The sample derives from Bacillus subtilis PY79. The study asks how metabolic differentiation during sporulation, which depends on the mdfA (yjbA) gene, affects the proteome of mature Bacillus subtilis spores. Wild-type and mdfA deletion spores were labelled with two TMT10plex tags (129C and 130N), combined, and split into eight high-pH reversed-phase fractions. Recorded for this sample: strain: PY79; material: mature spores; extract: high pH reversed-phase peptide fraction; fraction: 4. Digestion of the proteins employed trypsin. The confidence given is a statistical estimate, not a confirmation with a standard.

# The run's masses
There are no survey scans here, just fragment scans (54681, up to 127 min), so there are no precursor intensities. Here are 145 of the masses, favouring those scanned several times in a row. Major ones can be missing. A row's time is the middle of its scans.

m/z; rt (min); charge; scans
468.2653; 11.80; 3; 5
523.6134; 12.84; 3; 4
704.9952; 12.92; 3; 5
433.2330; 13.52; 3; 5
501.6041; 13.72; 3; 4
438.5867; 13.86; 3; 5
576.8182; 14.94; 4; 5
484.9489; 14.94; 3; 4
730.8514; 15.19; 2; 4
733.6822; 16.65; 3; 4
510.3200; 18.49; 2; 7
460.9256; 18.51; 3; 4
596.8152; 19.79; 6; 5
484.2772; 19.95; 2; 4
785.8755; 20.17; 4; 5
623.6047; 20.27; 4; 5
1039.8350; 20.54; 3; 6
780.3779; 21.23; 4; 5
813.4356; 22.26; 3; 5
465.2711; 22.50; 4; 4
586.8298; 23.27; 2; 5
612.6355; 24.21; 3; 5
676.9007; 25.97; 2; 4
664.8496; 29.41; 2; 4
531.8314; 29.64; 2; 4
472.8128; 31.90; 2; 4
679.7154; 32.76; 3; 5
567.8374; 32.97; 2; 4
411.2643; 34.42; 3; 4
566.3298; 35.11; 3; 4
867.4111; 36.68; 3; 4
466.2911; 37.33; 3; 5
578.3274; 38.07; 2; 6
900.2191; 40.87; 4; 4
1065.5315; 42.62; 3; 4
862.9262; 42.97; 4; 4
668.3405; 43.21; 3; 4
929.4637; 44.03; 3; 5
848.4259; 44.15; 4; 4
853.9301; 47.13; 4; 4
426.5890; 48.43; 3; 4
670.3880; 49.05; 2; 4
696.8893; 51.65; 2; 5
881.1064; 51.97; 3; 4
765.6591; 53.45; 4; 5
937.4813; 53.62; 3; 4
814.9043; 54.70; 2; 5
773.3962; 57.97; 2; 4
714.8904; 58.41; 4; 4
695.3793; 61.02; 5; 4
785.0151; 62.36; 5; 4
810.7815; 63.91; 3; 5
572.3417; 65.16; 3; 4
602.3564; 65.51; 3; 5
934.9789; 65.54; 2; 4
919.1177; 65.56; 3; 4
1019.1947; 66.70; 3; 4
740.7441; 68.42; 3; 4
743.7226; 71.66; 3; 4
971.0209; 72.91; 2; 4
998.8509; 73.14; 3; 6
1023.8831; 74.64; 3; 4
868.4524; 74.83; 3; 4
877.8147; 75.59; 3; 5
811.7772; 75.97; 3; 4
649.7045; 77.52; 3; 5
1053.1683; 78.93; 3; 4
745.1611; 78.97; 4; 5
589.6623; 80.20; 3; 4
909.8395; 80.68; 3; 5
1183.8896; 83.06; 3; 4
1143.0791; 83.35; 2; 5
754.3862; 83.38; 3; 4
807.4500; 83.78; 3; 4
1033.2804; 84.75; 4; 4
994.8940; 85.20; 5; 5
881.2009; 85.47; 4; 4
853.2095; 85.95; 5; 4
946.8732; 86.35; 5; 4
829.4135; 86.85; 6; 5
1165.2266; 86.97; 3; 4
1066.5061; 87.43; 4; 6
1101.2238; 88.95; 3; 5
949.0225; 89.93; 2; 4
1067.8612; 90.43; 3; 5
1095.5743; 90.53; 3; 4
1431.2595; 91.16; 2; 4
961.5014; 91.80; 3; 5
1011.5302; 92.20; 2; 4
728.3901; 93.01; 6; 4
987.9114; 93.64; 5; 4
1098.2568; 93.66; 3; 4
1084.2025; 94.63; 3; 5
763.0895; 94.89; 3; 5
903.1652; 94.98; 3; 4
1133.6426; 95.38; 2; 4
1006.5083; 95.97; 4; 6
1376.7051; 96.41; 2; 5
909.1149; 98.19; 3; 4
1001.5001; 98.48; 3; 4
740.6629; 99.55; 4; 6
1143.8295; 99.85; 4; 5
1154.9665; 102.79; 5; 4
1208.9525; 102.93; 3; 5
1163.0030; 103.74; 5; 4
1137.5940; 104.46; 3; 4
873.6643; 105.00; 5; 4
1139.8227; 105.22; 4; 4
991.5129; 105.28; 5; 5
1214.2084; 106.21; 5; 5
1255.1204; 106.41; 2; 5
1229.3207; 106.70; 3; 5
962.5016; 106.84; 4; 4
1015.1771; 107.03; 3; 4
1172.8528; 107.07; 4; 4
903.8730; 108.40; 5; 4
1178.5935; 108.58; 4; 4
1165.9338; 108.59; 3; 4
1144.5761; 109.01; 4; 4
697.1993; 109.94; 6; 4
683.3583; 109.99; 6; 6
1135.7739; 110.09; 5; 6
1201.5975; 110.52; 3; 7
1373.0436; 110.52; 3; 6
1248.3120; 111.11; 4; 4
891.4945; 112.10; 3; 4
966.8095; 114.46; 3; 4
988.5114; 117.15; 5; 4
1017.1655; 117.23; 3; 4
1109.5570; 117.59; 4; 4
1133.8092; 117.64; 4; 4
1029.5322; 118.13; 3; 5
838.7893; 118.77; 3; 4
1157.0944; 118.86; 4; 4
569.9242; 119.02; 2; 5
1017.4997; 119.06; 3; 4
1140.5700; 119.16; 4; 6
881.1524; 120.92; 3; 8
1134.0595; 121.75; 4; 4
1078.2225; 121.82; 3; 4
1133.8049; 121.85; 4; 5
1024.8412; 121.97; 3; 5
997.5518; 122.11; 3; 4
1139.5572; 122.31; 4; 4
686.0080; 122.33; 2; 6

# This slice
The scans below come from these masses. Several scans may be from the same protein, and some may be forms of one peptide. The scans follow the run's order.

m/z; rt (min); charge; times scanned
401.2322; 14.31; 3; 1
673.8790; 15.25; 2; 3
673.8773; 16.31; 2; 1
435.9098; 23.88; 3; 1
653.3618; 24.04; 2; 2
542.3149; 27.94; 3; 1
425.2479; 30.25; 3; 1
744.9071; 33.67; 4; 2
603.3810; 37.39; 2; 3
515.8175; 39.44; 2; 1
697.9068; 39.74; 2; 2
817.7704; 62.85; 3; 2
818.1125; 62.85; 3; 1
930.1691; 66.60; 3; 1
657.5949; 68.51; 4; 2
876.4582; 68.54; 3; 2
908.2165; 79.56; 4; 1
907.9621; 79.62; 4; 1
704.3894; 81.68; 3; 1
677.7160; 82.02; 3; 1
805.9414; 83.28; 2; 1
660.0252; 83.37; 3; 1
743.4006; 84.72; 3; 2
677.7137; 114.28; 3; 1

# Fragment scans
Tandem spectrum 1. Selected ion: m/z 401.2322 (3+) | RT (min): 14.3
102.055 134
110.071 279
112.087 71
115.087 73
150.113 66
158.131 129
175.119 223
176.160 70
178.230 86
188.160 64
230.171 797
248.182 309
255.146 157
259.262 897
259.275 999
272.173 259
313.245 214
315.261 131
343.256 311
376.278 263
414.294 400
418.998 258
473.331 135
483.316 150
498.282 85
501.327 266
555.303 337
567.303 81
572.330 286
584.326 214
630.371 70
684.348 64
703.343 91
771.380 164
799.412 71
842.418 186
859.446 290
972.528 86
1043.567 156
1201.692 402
Annotation:
- y1+ +R, 175.12
- y2+ +P, 272.17
- y5+ +GSR, 572.33
- y8+ +ASE, 859.45
- b1+ +[TMT6plex]-L, 343.26
- b2+ +A, 414.29
- b3+ +S, 501.33
- b4+ +E, 630.37
- y2-NH3+, 255.15
- y4-NH3+, 498.28
- y5-NH3+, 555.30
- y6-NH3+, 684.35
- y7-NH3+, 771.38
- y8-NH3+, 842.42
- b3-H2O+, 483.32
- a1+, 315.26
- a3+, 473.33
- precursor+, 1201.69
- immonium E, 102.06
- immonium R-NH3, 112.09
- intact tag, 230.17
Peptide: [TMT6plex]-LASEGSRPR (99%)
Source protein: Uncharacterized protein YhaZ (yhaZ, O07541)

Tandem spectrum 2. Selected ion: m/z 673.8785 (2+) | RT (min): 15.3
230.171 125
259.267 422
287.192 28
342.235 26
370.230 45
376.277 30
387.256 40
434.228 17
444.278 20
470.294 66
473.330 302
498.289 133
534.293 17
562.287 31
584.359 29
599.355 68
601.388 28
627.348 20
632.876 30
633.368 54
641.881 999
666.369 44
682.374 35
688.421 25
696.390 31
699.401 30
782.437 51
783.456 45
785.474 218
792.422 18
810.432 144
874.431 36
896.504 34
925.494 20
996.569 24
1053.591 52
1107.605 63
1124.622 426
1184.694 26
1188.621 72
Annotation:
- y1+ +K[TMT6plex], 376.28
- y2+ +P, 473.33
- b1+ +[TMT6plex]-G, 287.19
- b6+, 874.43
- b5-H2O+, 696.39
- intact tag, 230.17
Peptide: [TMT6plex]-GELANC[Carbamidomethyl]PK[TMT6plex] (60%)
Source protein: TIGR03826 family flagellar region protein (yvyF, A0AAX3RPH5), if the peptide is right

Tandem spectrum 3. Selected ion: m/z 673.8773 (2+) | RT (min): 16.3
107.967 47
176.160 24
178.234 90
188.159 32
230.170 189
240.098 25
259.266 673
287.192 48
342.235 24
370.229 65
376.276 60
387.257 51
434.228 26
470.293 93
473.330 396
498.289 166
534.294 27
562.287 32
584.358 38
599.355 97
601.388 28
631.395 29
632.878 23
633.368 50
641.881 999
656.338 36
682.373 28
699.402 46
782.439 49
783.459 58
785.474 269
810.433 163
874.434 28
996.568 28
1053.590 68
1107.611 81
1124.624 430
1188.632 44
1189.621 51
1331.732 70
Annotation:
- y1+ +K[TMT6plex], 376.28
- y2+ +P, 473.33
- b1+ +[TMT6plex]-G, 287.19
- b6+, 874.43
- intact tag, 230.17
Peptide: [TMT6plex]-GELANC[Carbamidomethyl]PK[TMT6plex] (65%)
Source protein: TIGR03826 family flagellar region protein (yvyF, A0AAX3RPH5), if the peptide is right

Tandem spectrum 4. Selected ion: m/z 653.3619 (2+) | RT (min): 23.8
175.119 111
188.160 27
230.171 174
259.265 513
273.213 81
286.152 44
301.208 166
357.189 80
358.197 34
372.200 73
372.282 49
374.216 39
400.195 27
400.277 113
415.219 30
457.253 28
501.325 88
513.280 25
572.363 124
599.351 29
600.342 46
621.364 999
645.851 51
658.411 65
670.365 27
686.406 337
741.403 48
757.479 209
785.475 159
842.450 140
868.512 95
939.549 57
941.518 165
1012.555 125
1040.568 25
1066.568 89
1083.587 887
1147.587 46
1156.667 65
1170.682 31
Annotation:
- y1+ +R, 175.12
- y3+ +AQ, 374.22
- b1+ +[TMT6plex]-A, 301.21
- b2+ +V, 400.28
- b3+ +T, 501.33
- b4+ +A, 572.36
- b5+ +N, 686.41
- b6+ +V, 785.48
- y2-NH3+, 286.15
- y3-NH3+, 357.19
- y4-CH4SO+, 457.25
- y6-CH4SO+, 670.37
- y7-CH4SO+, 741.40
- y8-CH4SO+, 842.45
- y9-CH4SO+, 941.52
- b7-CH4SO+, 868.51
- b8-CH4SO+, 939.55
- a1+, 273.21
- a2+, 372.28
- a5+, 658.41
- a6+, 757.48
- precursor-CH4SO++, 621.36
- intact tag, 230.17
Peptide: [TMT6plex]-AVTANVM[Oxidation]AQR (99%)
Source protein: scyllo-inositol 2-dehydrogenase (NADP(+)) IolW (iolW, O32223)

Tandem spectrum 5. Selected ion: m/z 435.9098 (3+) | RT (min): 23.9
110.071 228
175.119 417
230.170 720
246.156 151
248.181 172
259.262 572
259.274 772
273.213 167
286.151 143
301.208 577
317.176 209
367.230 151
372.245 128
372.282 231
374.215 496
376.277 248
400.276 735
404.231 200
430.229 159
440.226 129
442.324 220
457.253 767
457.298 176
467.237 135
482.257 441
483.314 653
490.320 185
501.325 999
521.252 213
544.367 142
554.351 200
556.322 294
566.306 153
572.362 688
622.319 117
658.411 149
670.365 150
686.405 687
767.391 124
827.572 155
The same neutral mass as scan 4, in a different charge state and at about the same time. The peaks in common include that scan's b1+, b2+, b3+, b4+, b5+, y1+ and y3+.
Annotation:
- y1+ +R, 175.12
- y3+ +AQ, 374.22
- y4+ +M[Oxidation], 521.25
- b1+ +[TMT6plex]-A, 301.21
- b2+ +V, 400.28
- b3+ +T, 501.33
- b4+ +A, 572.36
- b5+ +N, 686.41
- y2-NH3+, 286.15
- y4-CH4SO+, 457.25
- y5-CH4SO+, 556.32
- y6-CH4SO+, 670.37
- b3-H2O+, 483.31
- b4-H2O+, 554.35
- a1+, 273.21
- a2+, 372.28
- a4+, 544.37
- a5+, 658.41
- intact tag, 230.17
Peptide: [TMT6plex]-AVTANVM[Oxidation]AQR (99%)
Source protein: scyllo-inositol 2-dehydrogenase (NADP(+)) IolW (iolW, O32223)

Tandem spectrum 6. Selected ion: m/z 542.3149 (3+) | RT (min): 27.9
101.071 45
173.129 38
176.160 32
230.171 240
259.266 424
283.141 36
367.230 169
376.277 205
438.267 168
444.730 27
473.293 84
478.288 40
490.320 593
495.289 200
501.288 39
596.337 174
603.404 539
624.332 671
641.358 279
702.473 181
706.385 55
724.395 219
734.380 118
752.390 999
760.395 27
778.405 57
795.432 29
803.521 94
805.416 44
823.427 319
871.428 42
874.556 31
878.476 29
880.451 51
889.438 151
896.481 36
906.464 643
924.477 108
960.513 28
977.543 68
Annotation: -
Peptide: not identified

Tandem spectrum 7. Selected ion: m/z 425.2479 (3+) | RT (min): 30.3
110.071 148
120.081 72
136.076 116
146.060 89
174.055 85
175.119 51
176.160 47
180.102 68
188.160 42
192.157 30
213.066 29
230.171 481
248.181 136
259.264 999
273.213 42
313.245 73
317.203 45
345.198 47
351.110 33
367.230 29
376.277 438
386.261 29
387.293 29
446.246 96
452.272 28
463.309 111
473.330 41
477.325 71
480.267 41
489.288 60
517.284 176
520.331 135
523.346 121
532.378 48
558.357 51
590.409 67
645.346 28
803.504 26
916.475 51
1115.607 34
Annotation:
- y1+ +K[TMT6plex], 376.28
- y2+ +F, 523.35
- b1+ +[TMT6plex]-D, 345.20
- b2+ +T, 446.25
- b3+ +A, 517.28
- a1+, 317.20
- a3+, 489.29
- immonium H, 110.07
- immonium F, 120.08
- intact tag, 230.17
Peptide: [TMT6plex]-DTAPHFK[TMT6plex] (99%)
Source protein: Uncharacterized protein YhaZ (yhaZ, O07541)

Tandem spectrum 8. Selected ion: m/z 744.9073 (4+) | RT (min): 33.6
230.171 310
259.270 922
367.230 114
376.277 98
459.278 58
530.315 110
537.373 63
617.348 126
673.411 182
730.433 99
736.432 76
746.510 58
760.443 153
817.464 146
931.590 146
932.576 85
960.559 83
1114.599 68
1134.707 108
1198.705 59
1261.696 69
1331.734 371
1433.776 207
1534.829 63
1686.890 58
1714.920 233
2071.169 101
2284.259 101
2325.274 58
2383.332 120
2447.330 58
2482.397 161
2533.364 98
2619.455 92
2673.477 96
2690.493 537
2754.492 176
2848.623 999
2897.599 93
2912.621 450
Annotation:
- y4+, 746.51
- y6+ +GE, 932.58
- y9+ +AEE, 1261.70
- y11+ +AT, 1433.78
- y12+ +T, 1534.83
- b1+ +[TMT6plex]-H, 367.23
- b6+, 1198.71
- y14-CH4SO+, 1714.92
- y18-CH4SO+, 2447.33
- b6-CH4SO+, 1134.71
- a3+, 537.37
- intact tag, 230.17
Peptide: [TMT6plex]-HVVM[Oxidation]EK[TMT6plex]PM[Oxidation]TATAEEGETLK[TMT6plex]R (90%)
Source protein: scyllo-inositol 2-dehydrogenase (NADP(+)) IolW (iolW, O32223)
Likely interfering peptide: [TMT6plex]-GTAASISPAEK[TMT6plex] (2+), giving y1+ 376.28, b3+ 459.28, b4+ 530.32, b5+ 617.35, y4+ 673.41, b6+ 730.43, y5+ 760.44, b7+ 817.46, y7+ 960.56, b10+ 1114.60

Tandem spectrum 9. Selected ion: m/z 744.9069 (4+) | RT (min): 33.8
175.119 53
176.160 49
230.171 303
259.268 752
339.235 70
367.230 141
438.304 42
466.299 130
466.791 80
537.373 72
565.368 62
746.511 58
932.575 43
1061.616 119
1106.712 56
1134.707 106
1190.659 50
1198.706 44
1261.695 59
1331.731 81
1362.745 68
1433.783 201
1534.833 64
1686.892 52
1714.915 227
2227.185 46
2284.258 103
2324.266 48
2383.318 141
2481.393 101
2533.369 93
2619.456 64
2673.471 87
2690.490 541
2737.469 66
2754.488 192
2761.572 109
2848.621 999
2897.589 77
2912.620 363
Same precursor as scan 8 and at about the same time. The peaks in common include scan 8's b1+, b6+, y4+, y6+, y9+, y11+ and y12+.
Annotation:
- y1+ +R, 175.12
- y4+ +TLK[TMT6plex], 746.51
- y6+ +GE, 932.58
- y6++, 466.79
- y7+ +E, 1061.62
- y8+ +E, 1190.66
- y9+ +A, 1261.70
- y10+ +T, 1362.75
- y11+ +A, 1433.78
- y12+ +T, 1534.83
- b1+ +[TMT6plex]-H, 367.23
- b2+ +V, 466.30
- b3+ +V, 565.37
- b6+ +M[Oxidation]EK[TMT6plex], 1198.71
- y14-CH4SO+, 1714.92
- b6-CH4SO+, 1134.71
- a1+, 339.24
- a2+, 438.30
- a3+, 537.37
- intact tag, 230.17
Peptide: [TMT6plex]-HVVM[Oxidation]EK[TMT6plex]PM[Oxidation]TATAEEGETLK[TMT6plex]R (99%)
Source protein: scyllo-inositol 2-dehydrogenase (NADP(+)) IolW (iolW, O32223)

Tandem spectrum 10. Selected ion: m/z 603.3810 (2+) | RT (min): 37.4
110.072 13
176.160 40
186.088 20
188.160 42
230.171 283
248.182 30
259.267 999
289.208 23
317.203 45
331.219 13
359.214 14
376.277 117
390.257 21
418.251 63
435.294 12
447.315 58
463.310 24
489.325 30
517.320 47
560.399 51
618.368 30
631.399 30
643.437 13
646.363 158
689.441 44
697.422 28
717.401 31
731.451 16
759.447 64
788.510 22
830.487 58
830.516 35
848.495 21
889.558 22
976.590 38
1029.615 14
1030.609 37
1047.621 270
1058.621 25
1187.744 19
Annotation:
- y1+ +K[TMT6plex], 376.28
- y2+ +A, 447.32
- y3+ +L, 560.40
- y4+ +E, 689.44
- y5+ +V, 788.51
- y6+ +T, 889.56
- b1+ +[TMT6plex]-S, 317.20
- b2+ +T, 418.25
- b3+ +V, 517.32
- b4+ +E, 646.36
- b5+ +L, 759.45
- b6+ +A, 830.49
- a1+, 289.21
- a2+, 390.26
- a3+, 489.33
- a4+, 618.37
- a5+, 731.45
- intact tag, 230.17
Peptide: [TMT6plex]-STVELAK[TMT6plex] (99%)
Source protein: 1-(5-phosphoribosyl)-5-[(5-phosphoribosylamino)methylideneamino] imidazole-4-carboxamide isomerase (hisA, O35006)

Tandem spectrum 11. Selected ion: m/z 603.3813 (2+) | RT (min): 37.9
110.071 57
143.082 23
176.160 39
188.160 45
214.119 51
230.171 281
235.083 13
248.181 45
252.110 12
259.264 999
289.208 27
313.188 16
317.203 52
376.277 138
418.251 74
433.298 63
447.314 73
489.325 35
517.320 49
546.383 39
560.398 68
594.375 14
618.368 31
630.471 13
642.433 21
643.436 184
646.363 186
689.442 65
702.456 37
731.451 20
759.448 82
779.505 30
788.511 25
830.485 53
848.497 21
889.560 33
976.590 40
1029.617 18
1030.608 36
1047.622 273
The same precursor as scan 10. The peaks in common include scan 10's b5+, b6+, y1+, y2+, y3+, y4+, y5+ and y6+.
Annotation:
- y1+ +K[TMT6plex], 376.28
- y2+ +A, 447.31
- y3+ +L, 560.40
- y4+ +E, 689.44
- y5+ +V, 788.51
- y6+ +T, 889.56
- b1+ +[TMT6plex]-S, 317.20
- b2+ +T, 418.25
- b3+ +V, 517.32
- b4+ +E, 646.36
- b5+ +L, 759.45
- b6+ +A, 830.49
- a1+, 289.21
- a3+, 489.33
- a4+, 618.37
- a5+, 731.45
- precursor-H2O++, 594.38
- intact tag, 230.17
Peptide: [TMT6plex]-STVELAK[TMT6plex] (99%)
Source protein: 1-(5-phosphoribosyl)-5-[(5-phosphoribosylamino)methylideneamino] imidazole-4-carboxamide isomerase (hisA, O35006)

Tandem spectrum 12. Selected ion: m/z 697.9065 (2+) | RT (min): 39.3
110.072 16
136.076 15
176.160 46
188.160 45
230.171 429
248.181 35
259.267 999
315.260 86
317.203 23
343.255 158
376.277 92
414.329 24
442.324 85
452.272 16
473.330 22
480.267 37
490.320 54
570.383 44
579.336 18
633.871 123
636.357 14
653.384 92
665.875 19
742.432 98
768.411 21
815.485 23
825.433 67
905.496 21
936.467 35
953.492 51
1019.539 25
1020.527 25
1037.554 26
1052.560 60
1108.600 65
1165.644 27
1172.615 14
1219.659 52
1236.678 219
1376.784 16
Annotation:
- y1+ +K[TMT6plex], 376.28
- y2+ +N, 490.32
- y3+ +Y, 653.38
- y4+ +D, 768.41
- y5+ +G, 825.43
- y6+ +Q, 953.49
- y7+ +V, 1052.56
- b1+ +[TMT6plex]-L, 343.26
- b2+ +V, 442.32
- b3+ +Q, 570.38
- b5+ +GD, 742.43
- b6+ +Y, 905.50
- b7+ +N, 1019.54
- y3-NH3+, 636.36
- y6-NH3+, 936.47
- a1+, 315.26
- a2+, 414.33
- immonium Y, 136.08
- intact tag, 230.17
Peptide: [TMT6plex]-LVQGDYNK[TMT6plex] (99%)
Source protein: 1-(5-phosphoribosyl)-5-[(5-phosphoribosylamino)methylideneamino] imidazole-4-carboxamide isomerase (hisA, O35006)

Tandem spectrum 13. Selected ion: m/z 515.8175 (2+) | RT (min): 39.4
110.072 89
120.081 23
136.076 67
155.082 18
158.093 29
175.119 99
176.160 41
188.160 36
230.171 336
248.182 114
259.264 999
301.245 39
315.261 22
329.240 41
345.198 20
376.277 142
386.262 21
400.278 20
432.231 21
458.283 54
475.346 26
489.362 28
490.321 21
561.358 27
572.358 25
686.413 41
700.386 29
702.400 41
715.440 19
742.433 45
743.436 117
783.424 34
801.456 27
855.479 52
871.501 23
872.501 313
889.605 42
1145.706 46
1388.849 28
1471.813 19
Annotation:
- y1+ +R, 175.12
- y6+, 572.36
- b1+ +[TMT6plex]-V, 329.24
- b2+ +E, 458.28
- b6+, 742.43
- y1-NH3+, 158.09
- a1+, 301.25
- intact tag, 230.17
- b6+ 13C, 743.44
Peptide: [TMT6plex]-VEIGGGIR as its M+1 isotope (65%)
Source protein: 1-(5-phosphoribosyl)-5-[(5-phosphoribosylamino)methylideneamino] imidazole-4-carboxamide isomerase (hisA, O35006), if the peptide is right

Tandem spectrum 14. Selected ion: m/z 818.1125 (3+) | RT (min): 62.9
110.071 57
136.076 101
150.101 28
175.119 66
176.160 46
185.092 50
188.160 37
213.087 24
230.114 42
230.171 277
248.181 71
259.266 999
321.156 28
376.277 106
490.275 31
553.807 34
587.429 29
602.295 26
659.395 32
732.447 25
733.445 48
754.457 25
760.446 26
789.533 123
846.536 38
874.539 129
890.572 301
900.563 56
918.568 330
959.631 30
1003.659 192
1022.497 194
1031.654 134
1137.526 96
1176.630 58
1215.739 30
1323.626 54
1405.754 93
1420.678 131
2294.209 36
Annotation:
- y1+ +R, 175.12
- y4+ +TYY, 602.30
- y8+, 1022.50
- y9+ +N[Deamidated], 1137.53
- y11+ +SV, 1323.63
- y12+ +P, 1420.68
- b1+ +[TMT6plex]-K[TMT6plex], 587.43
- b4+ +TET, 918.57
- b5+ +I, 1031.65
- b7+ +PS, 1215.74
- y2-NH3+, 321.16
- b4-H2O+, 900.56
- a3+, 789.53
- a4+, 890.57
- a5+, 1003.66
- immonium Y, 136.08
- intact tag, 230.17
Peptide: [TMT6plex]-K[TMT6plex]TETIPSVN[Deamidated]GSYLTYYR as its M+1 isotope (90%)
Source protein: scyllo-inositol 2-dehydrogenase (NADP(+)) IolW (iolW, O32223)

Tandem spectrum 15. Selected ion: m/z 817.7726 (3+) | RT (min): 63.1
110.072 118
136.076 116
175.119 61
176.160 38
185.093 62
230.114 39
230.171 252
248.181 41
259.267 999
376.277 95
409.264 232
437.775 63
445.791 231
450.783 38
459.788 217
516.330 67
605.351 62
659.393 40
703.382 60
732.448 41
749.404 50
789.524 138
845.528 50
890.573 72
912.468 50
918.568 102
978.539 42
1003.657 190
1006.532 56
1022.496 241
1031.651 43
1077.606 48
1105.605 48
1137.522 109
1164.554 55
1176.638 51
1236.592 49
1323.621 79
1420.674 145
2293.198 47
Annotation:
- y1+ +R, 175.12
- y8+, 1022.50
- y9+ +N[Deamidated], 1137.52
- y10+ +V, 1236.59
- y11+ +S, 1323.62
- y12+ +P, 1420.67
- b3++ +[TMT6plex]-K[TMT6plex]TE, 409.26
- b4+ +T, 918.57
- b4++, 459.79
- b5+ +I, 1031.65
- b5++, 516.33
- b4-H2O++, 450.78
- a3+, 789.52
- a4+, 890.57
- a5+, 1003.66
- immonium Y, 136.08
- intact tag, 230.17
Peptide: [TMT6plex]-K[TMT6plex]TETIPSVN[Deamidated]GSYLTYYR (99%)
Source protein: scyllo-inositol 2-dehydrogenase (NADP(+)) IolW (iolW, O32223)

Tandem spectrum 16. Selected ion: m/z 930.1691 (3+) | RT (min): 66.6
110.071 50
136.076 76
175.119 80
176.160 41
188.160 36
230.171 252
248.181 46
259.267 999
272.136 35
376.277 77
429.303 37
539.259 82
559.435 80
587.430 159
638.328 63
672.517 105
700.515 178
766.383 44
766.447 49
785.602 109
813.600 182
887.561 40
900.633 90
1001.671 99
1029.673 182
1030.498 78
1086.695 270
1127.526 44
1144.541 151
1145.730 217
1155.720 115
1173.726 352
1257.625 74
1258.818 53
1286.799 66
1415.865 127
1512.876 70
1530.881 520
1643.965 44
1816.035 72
Annotation:
- y1+ +R, 175.12
- y4+ +SYN, 539.26
- y5+ +V, 638.33
- y6+ +Q, 766.38
- y8+ +TY, 1030.50
- y9+ +N, 1144.54
- y10+ +I, 1257.63
- b1+ +[TMT6plex]-K[TMT6plex], 587.43
- b2+ +L, 700.52
- b3+ +I, 813.60
- b4+ +S, 900.63
- b5+ +E, 1029.67
- b6+ +G, 1086.70
- b7+ +S, 1173.73
- b9+ +LE, 1415.87
- b10+ +D, 1530.88
- b11+ +I, 1643.97
- y2-NH3+, 272.14
- b7-H2O+, 1155.72
- b10-H2O+, 1512.88
- a1+, 559.44
- a2+, 672.52
- a3+, 785.60
- a7+, 1145.73
- immonium Y, 136.08
- intact tag, 230.17
Peptide: [TMT6plex]-K[TMT6plex]LISEGSLEDINTYQVSYNR as its M+1 isotope (90%)

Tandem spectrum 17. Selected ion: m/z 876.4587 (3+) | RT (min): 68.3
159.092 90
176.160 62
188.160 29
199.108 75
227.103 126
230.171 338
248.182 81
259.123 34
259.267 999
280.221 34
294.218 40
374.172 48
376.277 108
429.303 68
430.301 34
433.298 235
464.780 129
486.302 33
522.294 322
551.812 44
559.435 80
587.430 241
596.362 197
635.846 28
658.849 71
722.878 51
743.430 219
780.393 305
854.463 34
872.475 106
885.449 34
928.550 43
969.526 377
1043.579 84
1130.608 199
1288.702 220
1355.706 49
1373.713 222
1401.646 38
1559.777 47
Annotation:
- y1+ +K[TMT6plex], 376.28
- y2+ +G, 433.30
- y3+ +Y, 596.36
- y4+ +F, 743.43
- y5+ +E, 872.48
- y6+ +P, 969.53
- b1+ +[TMT6plex]-K[TMT6plex], 587.43
- b1++, 294.22
- b4+ +PED, 928.55
- b4++, 464.78
- b5+ +D, 1043.58
- b5++, 522.29
- b6+ +S, 1130.61
- b7++ +W, 658.85
- b8+ +G, 1373.71
- b9++ +A, 722.88
- b10+ +D, 1559.78
- b10++, 780.39
- y5-H2O+, 854.46
- b8-H2O+, 1355.71
- a1+, 559.44
- int(PE-CO), 199.11
- int(PE), 227.10
- int(PEF), 374.17
- immonium W, 159.09
- intact tag, 230.17
Peptide: [TMT6plex]-K[TMT6plex]PEDDSWGADVPEFYGK[TMT6plex] (99%)
Source protein: scyllo-inositol 2-dehydrogenase (NADP(+)) IolW (iolW, O32223)

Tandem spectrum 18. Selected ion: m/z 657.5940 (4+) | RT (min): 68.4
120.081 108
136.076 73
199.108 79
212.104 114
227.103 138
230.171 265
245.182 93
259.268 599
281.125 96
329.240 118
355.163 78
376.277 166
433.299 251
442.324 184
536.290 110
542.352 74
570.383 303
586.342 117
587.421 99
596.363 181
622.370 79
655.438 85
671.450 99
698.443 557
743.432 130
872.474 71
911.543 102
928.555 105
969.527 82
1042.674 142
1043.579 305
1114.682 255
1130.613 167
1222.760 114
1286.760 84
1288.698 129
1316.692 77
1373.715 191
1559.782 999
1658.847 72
Same neutral mass as scan 17, at another charge and at about the same time. Shared peaks include scan 17's b8+, b10+, y1+, y2+, y3+, y4+, y5+ and y6+.
Annotation:
- y1+ +K[TMT6plex], 376.28
- y2+ +G, 433.30
- y3+ +Y, 596.36
- y4+ +F, 743.43
- y5+ +E, 872.47
- y6+ +P, 969.53
- b4+, 928.56
- b5+ +D, 1043.58
- b6+ +S, 1130.61
- b7+ +W, 1316.69
- b8+ +G, 1373.72
- b10+ +AD, 1559.78
- b11+ +V, 1658.85
- a7+, 1288.70
- int(PE-CO), 199.11
- int(PE), 227.10
- immonium F, 120.08
- immonium Y, 136.08
- intact tag, 230.17
Peptide: [TMT6plex]-K[TMT6plex]PEDDSWGADVPEFYGK[TMT6plex] (99%)
Source protein: scyllo-inositol 2-dehydrogenase (NADP(+)) IolW (iolW, O32223)
Likely interfering peptide: [TMT6plex]-LQALEQAEDLPM[Oxidation]PK[TMT6plex]PDK[TMT6plex] (4+), giving b3+ 542.35, b4+ 655.44, y5+ 1042.67, y7+ 1286.76

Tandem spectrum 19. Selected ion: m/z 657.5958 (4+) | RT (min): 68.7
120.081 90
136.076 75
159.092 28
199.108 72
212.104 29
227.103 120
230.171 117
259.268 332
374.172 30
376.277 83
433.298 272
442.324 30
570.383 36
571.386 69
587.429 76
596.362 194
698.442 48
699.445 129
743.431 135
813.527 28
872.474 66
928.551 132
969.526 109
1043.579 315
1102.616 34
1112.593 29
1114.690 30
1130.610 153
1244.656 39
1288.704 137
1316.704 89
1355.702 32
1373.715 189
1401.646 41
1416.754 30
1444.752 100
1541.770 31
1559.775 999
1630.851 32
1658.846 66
The same neutral mass as scan 17, at another charge and at about the same time. Shared peaks include scan 17's b8+, b10+, y1+, y2+, y3+, y4+, y5+ and y6+.
Annotation:
- y1+ +K[TMT6plex], 376.28
- y2+ +G, 433.30
- y3+ +Y, 596.36
- y4+ +F, 743.43
- y5+ +E, 872.47
- y6+ +P, 969.53
- b1+ +[TMT6plex]-K[TMT6plex], 587.43
- b3+ +PE, 813.53
- b4+ +D, 928.55
- b5+ +D, 1043.58
- b6+ +S, 1130.61
- b8+ +WG, 1373.72
- b9+ +A, 1444.75
- b10+ +D, 1559.78
- b11+ +V, 1658.85
- b6-H2O+, 1112.59
- b8-H2O+, 1355.70
- b10-H2O+, 1541.77
- a6+, 1102.62
- a9+, 1416.75
- a11+, 1630.85
- int(PE-CO), 199.11
- int(PE), 227.10
- int(PEF), 374.17
- immonium F, 120.08
- immonium Y, 136.08
- immonium W, 159.09
- intact tag, 230.17
Peptide: [TMT6plex]-K[TMT6plex]PEDDSWGADVPEFYGK[TMT6plex] (99%)
Source protein: scyllo-inositol 2-dehydrogenase (NADP(+)) IolW (iolW, O32223)

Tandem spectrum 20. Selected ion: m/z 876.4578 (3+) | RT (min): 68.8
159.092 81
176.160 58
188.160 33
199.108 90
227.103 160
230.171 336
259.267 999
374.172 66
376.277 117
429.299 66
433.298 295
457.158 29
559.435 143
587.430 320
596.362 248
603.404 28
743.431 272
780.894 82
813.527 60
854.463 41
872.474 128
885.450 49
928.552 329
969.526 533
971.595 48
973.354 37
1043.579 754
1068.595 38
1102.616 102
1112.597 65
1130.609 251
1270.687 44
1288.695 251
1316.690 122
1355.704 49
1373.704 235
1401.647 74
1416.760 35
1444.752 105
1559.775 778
The same neutral mass as scan 19, in a different charge state and at about the same time. The peaks in common include that scan's b9+, b10+, y1+, y2+, y3+, y4+, y5+ and y6+.
Annotation:
- y1+ +K[TMT6plex], 376.28
- y2+ +G, 433.30
- y3+ +Y, 596.36
- y4+ +F, 743.43
- y5+ +E, 872.47
- y6+ +P, 969.53
- y7+ +V, 1068.60
- b1+ +[TMT6plex]-K[TMT6plex], 587.43
- b3+ +PE, 813.53
- b4+ +D, 928.55
- b5+ +D, 1043.58
- b6+ +S, 1130.61
- b7+ +W, 1316.69
- b8+ +G, 1373.70
- b9+ +A, 1444.75
- b10+ +D, 1559.78
- y5-H2O+, 854.46
- b6-H2O+, 1112.60
- b8-H2O+, 1355.70
- a1+, 559.44
- a6+, 1102.62
- a7+, 1288.70
- a9+, 1416.76
- int(PE-CO), 199.11
- int(PE), 227.10
- int(PEF), 374.17
- int(PEDD), 457.16
- immonium W, 159.09
- intact tag, 230.17
Peptide: [TMT6plex]-K[TMT6plex]PEDDSWGADVPEFYGK[TMT6plex] (99%)
Source protein: scyllo-inositol 2-dehydrogenase (NADP(+)) IolW (iolW, O32223)

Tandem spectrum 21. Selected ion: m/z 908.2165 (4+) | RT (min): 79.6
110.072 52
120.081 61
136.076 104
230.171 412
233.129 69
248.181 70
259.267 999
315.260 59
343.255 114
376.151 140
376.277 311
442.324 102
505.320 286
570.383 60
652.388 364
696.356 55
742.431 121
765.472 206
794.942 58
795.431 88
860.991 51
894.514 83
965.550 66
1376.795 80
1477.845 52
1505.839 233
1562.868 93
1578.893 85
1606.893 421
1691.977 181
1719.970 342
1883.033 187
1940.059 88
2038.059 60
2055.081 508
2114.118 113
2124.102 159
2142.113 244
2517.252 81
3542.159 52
Annotation:
- y1+ +K[TMT6plex], 376.28
- y2+ +E, 505.32
- y3+ +F, 652.39
- y4+ +L, 765.47
- y5+ +E, 894.51
- y6+ +A, 965.55
- b1+ +[TMT6plex]-L, 343.26
- b2+ +V, 442.32
- b3+ +Q, 570.38
- b5+ +GD, 742.43
- b8+ +YNK[TMT6plex], 1376.80
- b9+ +E, 1505.84
- b10+ +T, 1606.89
- b11+ +I, 1719.97
- b12+ +Y, 1883.03
- b13+ +G, 1940.06
- b14+ +D, 2055.08
- b15+ +S, 2142.11
- b18+ +PYD, 2517.25
- b10-H2O++, 794.94
- b10-NH3++, 795.43
- b14-NH3+, 2038.06
- b15-H2O+, 2124.10
- a1+, 315.26
- a9+, 1477.85
- a10+, 1578.89
- a11+, 1691.98
- a15+, 2114.12
- int(PYD), 376.15
- immonium F, 120.08
- immonium Y, 136.08
- intact tag, 230.17
Peptide: [TMT6plex]-LVQGDYNK[TMT6plex]ETIYGDSPYDM[Oxidation]AELFEK[TMT6plex] as its M+1 isotope (99%)
Source protein: 1-(5-phosphoribosyl)-5-[(5-phosphoribosylamino)methylideneamino] imidazole-4-carboxamide isomerase (hisA, O35006)

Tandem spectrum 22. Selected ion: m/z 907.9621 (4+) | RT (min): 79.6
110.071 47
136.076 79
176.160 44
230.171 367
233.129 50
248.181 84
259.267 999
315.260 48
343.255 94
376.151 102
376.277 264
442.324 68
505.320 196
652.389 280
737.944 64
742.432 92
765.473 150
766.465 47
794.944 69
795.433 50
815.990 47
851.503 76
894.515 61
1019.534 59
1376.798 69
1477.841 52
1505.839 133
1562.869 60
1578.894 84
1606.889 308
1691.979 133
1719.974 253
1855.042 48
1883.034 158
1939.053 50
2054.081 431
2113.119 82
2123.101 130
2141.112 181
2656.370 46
Relative to scan 12, this peptide measures about 2234.02 Da heavier. Shared peaks include scan 12's b1+, b2+, b5+, b7+ and y1+.
Annotation:
- y1+ +K[TMT6plex], 376.28
- y2+ +E, 505.32
- y3+ +F, 652.39
- y4+ +L, 765.47
- y5+ +E, 894.52
- b1+ +[TMT6plex]-L, 343.26
- b2+ +V, 442.32
- b5+ +QGD, 742.43
- b7+ +YN, 1019.53
- b8+ +K[TMT6plex], 1376.80
- b9+ +E, 1505.84
- b10+ +T, 1606.89
- b11+ +I, 1719.97
- b12+ +Y, 1883.03
- b10-H2O++, 794.94
- b10-NH3++, 795.43
- a1+, 315.26
- a9+, 1477.84
- a10+, 1578.89
- a11+, 1691.98
- a12+, 1855.04
- int(PYD), 376.15
- immonium Y, 136.08
- intact tag, 230.17
Peptide: [TMT6plex]-LVQGDYNK[TMT6plex]ETIYGDSPYDM[Oxidation]AELFEK[TMT6plex] (99%)
Source protein: 1-(5-phosphoribosyl)-5-[(5-phosphoribosylamino)methylideneamino] imidazole-4-carboxamide isomerase (hisA, O35006)

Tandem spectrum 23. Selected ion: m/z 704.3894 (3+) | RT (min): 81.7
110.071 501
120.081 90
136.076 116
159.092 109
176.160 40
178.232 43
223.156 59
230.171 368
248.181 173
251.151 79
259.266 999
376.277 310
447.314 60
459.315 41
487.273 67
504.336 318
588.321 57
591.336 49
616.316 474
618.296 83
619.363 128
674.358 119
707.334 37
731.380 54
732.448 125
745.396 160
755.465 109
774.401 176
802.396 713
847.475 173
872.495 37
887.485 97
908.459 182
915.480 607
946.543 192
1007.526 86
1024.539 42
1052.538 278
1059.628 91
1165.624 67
Annotation:
- y1+ +K[TMT6plex], 376.28
- y2+ +A, 447.31
- y3+ +G, 504.34
- y4+ +D, 619.36
- y5+ +L, 732.45
- y6+ +D, 847.48
- y7+ +V, 946.54
- y8+ +L, 1059.63
- b3+ +[TMT6plex]-EGA, 487.27
- b4+ +E, 616.32
- b5+ +W, 802.40
- b6+ +I, 915.48
- b7+ +H, 1052.54
- b8+ +L, 1165.62
- a4+, 588.32
- a5+, 774.40
- a6+, 887.49
- a7+, 1024.54
- int(IH-CO), 223.16
- int(IH), 251.15
- immonium H, 110.07
- immonium W, 159.09
- intact tag, 230.17
Peptide: [TMT6plex]-EGAEWIHLVDLDGAK[TMT6plex] (99%)
Source protein: 1-(5-phosphoribosyl)-5-[(5-phosphoribosylamino)methylideneamino] imidazole-4-carboxamide isomerase (hisA, O35006)

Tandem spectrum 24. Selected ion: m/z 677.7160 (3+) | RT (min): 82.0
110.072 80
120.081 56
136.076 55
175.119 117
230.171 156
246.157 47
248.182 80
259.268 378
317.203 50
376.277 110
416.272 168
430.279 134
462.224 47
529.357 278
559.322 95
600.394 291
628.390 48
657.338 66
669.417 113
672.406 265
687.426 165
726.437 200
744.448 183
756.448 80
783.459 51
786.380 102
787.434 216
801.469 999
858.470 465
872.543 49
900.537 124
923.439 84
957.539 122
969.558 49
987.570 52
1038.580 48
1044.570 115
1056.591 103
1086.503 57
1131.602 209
Annotation:
- y1+ +R, 175.12
- y2+ +A, 246.16
- y4+ +AL, 430.28
- y5+ +E, 559.32
- y6+ +L, 672.41
- y7+ +D, 787.43
- y8+ +A, 858.47
- y9+ +V, 957.54
- y10+ +S, 1044.57
- y11+ +S, 1131.60
- b1+ +[TMT6plex]-S, 317.20
- b2+ +V, 416.27
- b3+ +I, 529.36
- b4+ +A, 600.39
- b5+ +S, 687.43
- b6+ +G, 744.45
- b7+ +G, 801.47
- b8+ +V, 900.54
- b9+ +S, 987.57
- b5-H2O+, 669.42
- b6-H2O+, 726.44
- b7-H2O+, 783.46
- b9-H2O+, 969.56
- b10-H2O+, 1056.59
- a8+, 872.54
- intact tag, 230.17
Peptide: [TMT6plex]-SVIASGGVSSVADLEALAR (99%)
Source protein: 1-(5-phosphoribosyl)-5-[(5-phosphoribosylamino)methylideneamino] imidazole-4-carboxamide isomerase (hisA, O35006)

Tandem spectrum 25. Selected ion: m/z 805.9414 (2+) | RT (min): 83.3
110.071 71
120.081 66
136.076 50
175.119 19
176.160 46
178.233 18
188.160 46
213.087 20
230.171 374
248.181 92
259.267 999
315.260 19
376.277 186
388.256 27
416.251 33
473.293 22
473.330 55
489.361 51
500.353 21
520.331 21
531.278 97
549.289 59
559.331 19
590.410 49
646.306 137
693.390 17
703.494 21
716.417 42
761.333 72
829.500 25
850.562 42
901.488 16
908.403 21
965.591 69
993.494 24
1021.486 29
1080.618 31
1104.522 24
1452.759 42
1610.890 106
Annotation:
- y1+ +K[TMT6plex], 376.28
- y2+ +I, 489.36
- y3+ +T, 590.41
- y4+ +L, 703.49
- y5+ +F, 850.56
- y6+ +D, 965.59
- y7+ +N[Deamidated], 1080.62
- b1+ +[TMT6plex]-W, 416.25
- b2+ +D, 531.28
- b3+ +N[Deamidated], 646.31
- b4+ +D, 761.33
- b5+ +F, 908.40
- b6+ +L, 1021.49
- b7-H2O+, 1104.52
- a1+, 388.26
- a6+, 993.49
- precursor+, 1610.89
- immonium F, 120.08
- intact tag, 230.17
Peptide: [TMT6plex]-WDN[Deamidated]DFLTIK[TMT6plex] (99%)
Source protein: scyllo-inositol 2-dehydrogenase (NADP(+)) IolW (iolW, O32223)

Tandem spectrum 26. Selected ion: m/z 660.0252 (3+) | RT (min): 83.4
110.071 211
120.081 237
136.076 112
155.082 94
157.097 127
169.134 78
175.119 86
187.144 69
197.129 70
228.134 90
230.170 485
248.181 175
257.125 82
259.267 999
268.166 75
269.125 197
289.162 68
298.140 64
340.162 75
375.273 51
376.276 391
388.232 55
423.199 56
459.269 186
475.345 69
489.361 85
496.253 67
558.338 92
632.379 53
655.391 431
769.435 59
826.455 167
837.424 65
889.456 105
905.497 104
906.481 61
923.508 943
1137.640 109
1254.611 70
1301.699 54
Annotation: -
Peptide: no confident match

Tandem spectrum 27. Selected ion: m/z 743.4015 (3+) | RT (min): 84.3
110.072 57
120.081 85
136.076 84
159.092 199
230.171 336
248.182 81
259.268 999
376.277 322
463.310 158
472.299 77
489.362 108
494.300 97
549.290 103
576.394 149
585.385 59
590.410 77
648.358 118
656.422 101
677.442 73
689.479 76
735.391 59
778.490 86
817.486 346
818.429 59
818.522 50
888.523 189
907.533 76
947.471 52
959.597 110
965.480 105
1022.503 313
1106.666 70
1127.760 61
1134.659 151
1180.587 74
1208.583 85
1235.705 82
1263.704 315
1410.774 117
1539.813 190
Annotation:
- y1+ +K[TMT6plex], 376.28
- y2+ +L, 489.36
- y3+ +T, 590.41
- y4+ +S, 677.44
- y5+ +T, 778.49
- y6+ +E, 907.53
- b3+ +[TMT6plex]-N[Deamidated]GF, 549.29
- b4+ +V, 648.36
- b5+ +S, 735.39
- b7+ +TE, 965.48
- b8+ +G, 1022.50
- b9+ +W, 1208.58
- b6-H2O+, 818.43
- b7-H2O+, 947.47
- a9+, 1180.59
- immonium F, 120.08
- immonium W, 159.09
- intact tag, 230.17
Peptide: [TMT6plex]-N[Deamidated]GFVSTEGWLETSTLK[TMT6plex] (95%)
Source protein: 1-(5-phosphoribosyl)-5-[(5-phosphoribosylamino)methylideneamino] imidazole-4-carboxamide isomerase (hisA, O35006)

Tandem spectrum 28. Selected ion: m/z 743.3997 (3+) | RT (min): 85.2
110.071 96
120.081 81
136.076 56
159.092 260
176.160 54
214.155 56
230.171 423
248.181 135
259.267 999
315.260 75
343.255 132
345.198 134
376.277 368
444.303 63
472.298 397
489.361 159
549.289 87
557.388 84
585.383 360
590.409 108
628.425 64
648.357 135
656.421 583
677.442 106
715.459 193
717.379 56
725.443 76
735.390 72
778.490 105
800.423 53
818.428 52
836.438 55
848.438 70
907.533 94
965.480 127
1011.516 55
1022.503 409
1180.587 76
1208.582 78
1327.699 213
Same precursor as scan 27. Recurring here: scan 27's b8+, b9+, y1+, y2+, y3+, y4+, y5+ and y6+.
Annotation:
- y1+ +K[TMT6plex], 376.28
- y2+ +L, 489.36
- y3+ +T, 590.41
- y4+ +S, 677.44
- y5+ +T, 778.49
- y6+ +E, 907.53
- b1+ +[TMT6plex]-N[Deamidated], 345.20
- b3+ +GF, 549.29
- b4+ +V, 648.36
- b5+ +S, 735.39
- b6+ +T, 836.44
- b7+ +E, 965.48
- b8+ +G, 1022.50
- b9+ +W, 1208.58
- b5-H2O+, 717.38
- b6-H2O+, 818.43
- a9+, 1180.59
- immonium F, 120.08
- immonium W, 159.09
- intact tag, 230.17
Peptide: [TMT6plex]-N[Deamidated]GFVSTEGWLETSTLK[TMT6plex] (99%)
Source protein: 1-(5-phosphoribosyl)-5-[(5-phosphoribosylamino)methylideneamino] imidazole-4-carboxamide isomerase (hisA, O35006)

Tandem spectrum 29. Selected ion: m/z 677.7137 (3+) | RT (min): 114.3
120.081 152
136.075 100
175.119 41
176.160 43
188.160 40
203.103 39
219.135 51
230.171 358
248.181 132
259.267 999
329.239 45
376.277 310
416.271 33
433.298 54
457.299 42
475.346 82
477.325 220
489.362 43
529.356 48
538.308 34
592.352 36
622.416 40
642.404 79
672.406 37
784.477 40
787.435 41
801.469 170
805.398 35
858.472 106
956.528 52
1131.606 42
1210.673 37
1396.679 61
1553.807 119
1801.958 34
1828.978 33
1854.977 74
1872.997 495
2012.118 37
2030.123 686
Same precursor as scan 24, but 32 min later. The peaks in common include scan 24's b2+, b3+, b7+, y1+, y6+, y7+, y8+ and y11+.
Annotation:
- y1+ +R, 175.12
- y6+, 672.41
- y7+ +D, 787.44
- y8+ +A, 858.47
- y11+ +SSV, 1131.61
- b2+ +[TMT6plex]-SV, 416.27
- b3+ +I, 529.36
- b7+, 801.47
- intact tag, 230.17
Peptide: [TMT6plex]-SVIASGGVSSVADLEALAR (90%)
Source protein: 1-(5-phosphoribosyl)-5-[(5-phosphoribosylamino)methylideneamino] imidazole-4-carboxamide isomerase (hisA, O35006)

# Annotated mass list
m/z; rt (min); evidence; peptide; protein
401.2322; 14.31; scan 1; [TMT6plex]-LASEGSRPR; yhaZ
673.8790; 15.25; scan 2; [TMT6plex]-GELANC[Carbamidomethyl]PK[TMT6plex] (uncertain); yvyF, if the peptide is right
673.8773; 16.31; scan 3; [TMT6plex]-GELANC[Carbamidomethyl]PK[TMT6plex] (uncertain); yvyF, if the peptide is right
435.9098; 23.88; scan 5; [TMT6plex]-AVTANVM[Oxidation]AQR; iolW
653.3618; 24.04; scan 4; [TMT6plex]-AVTANVM[Oxidation]AQR; iolW
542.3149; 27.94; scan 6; unassigned; -
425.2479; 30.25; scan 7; [TMT6plex]-DTAPHFK[TMT6plex]; yhaZ
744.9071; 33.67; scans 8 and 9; [TMT6plex]-HVVM[Oxidation]EK[TMT6plex]PM[Oxidation]TATAEEGETLK[TMT6plex]R; iolW
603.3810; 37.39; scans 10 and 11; [TMT6plex]-STVELAK[TMT6plex]; hisA
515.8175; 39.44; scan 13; [TMT6plex]-VEIGGGIR as its M+1 isotope (uncertain); hisA, if the peptide is right
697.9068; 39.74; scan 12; [TMT6plex]-LVQGDYNK[TMT6plex]; hisA
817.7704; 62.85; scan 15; [TMT6plex]-K[TMT6plex]TETIPSVN[Deamidated]GSYLTYYR; iolW
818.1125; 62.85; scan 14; [TMT6plex]-K[TMT6plex]TETIPSVN[Deamidated]GSYLTYYR as its M+1 isotope; iolW
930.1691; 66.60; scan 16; [TMT6plex]-K[TMT6plex]LISEGSLEDINTYQVSYNR as its M+1 isotope; -
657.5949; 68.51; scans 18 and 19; [TMT6plex]-K[TMT6plex]PEDDSWGADVPEFYGK[TMT6plex]; iolW
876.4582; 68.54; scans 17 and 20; [TMT6plex]-K[TMT6plex]PEDDSWGADVPEFYGK[TMT6plex]; iolW
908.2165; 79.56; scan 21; [TMT6plex]-LVQGDYNK[TMT6plex]ETIYGDSPYDM[Oxidation]AELFEK[TMT6plex] as its M+1 isotope; hisA
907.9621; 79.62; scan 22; [TMT6plex]-LVQGDYNK[TMT6plex]ETIYGDSPYDM[Oxidation]AELFEK[TMT6plex]; hisA
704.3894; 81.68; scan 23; [TMT6plex]-EGAEWIHLVDLDGAK[TMT6plex]; hisA
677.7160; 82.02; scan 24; [TMT6plex]-SVIASGGVSSVADLEALAR; hisA
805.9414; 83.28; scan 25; [TMT6plex]-WDN[Deamidated]DFLTIK[TMT6plex]; iolW
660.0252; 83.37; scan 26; unassigned; -
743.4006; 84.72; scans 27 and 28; [TMT6plex]-N[Deamidated]GFVSTEGWLETSTLK[TMT6plex]; hisA
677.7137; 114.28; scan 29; [TMT6plex]-SVIASGGVSSVADLEALAR; hisA

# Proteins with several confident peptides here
- Scans 1 and 7: 2 peptides of Uncharacterized protein YhaZ (yhaZ, O07541). These scans cover residues 74-80 and 148-156 of its 357 residues.
- Scans 4, 5, 8, 9, 14, 15, 17, 18, 19, 20 and 25: 5 peptides of scyllo-inositol 2-dehydrogenase (NADP(+)) IolW (iolW, O32223). These scans cover residues 99-118, 135-143, 203-212, 273-289 and 299-315 of its 358 residues.
- Scans 10, 11, 12, 21, 22, 23, 24, 27, 28 and 29: 6 peptides of 1-(5-phosphoribosyl)-5-[(5-phosphoribosylamino)methylideneamino] imidazole-4-carboxamide isomerase (hisA, O35006). These scans cover residues 20-59, 135-150, 184-190 and 195-213 of its 245 residues. Scan 13 may belong here too.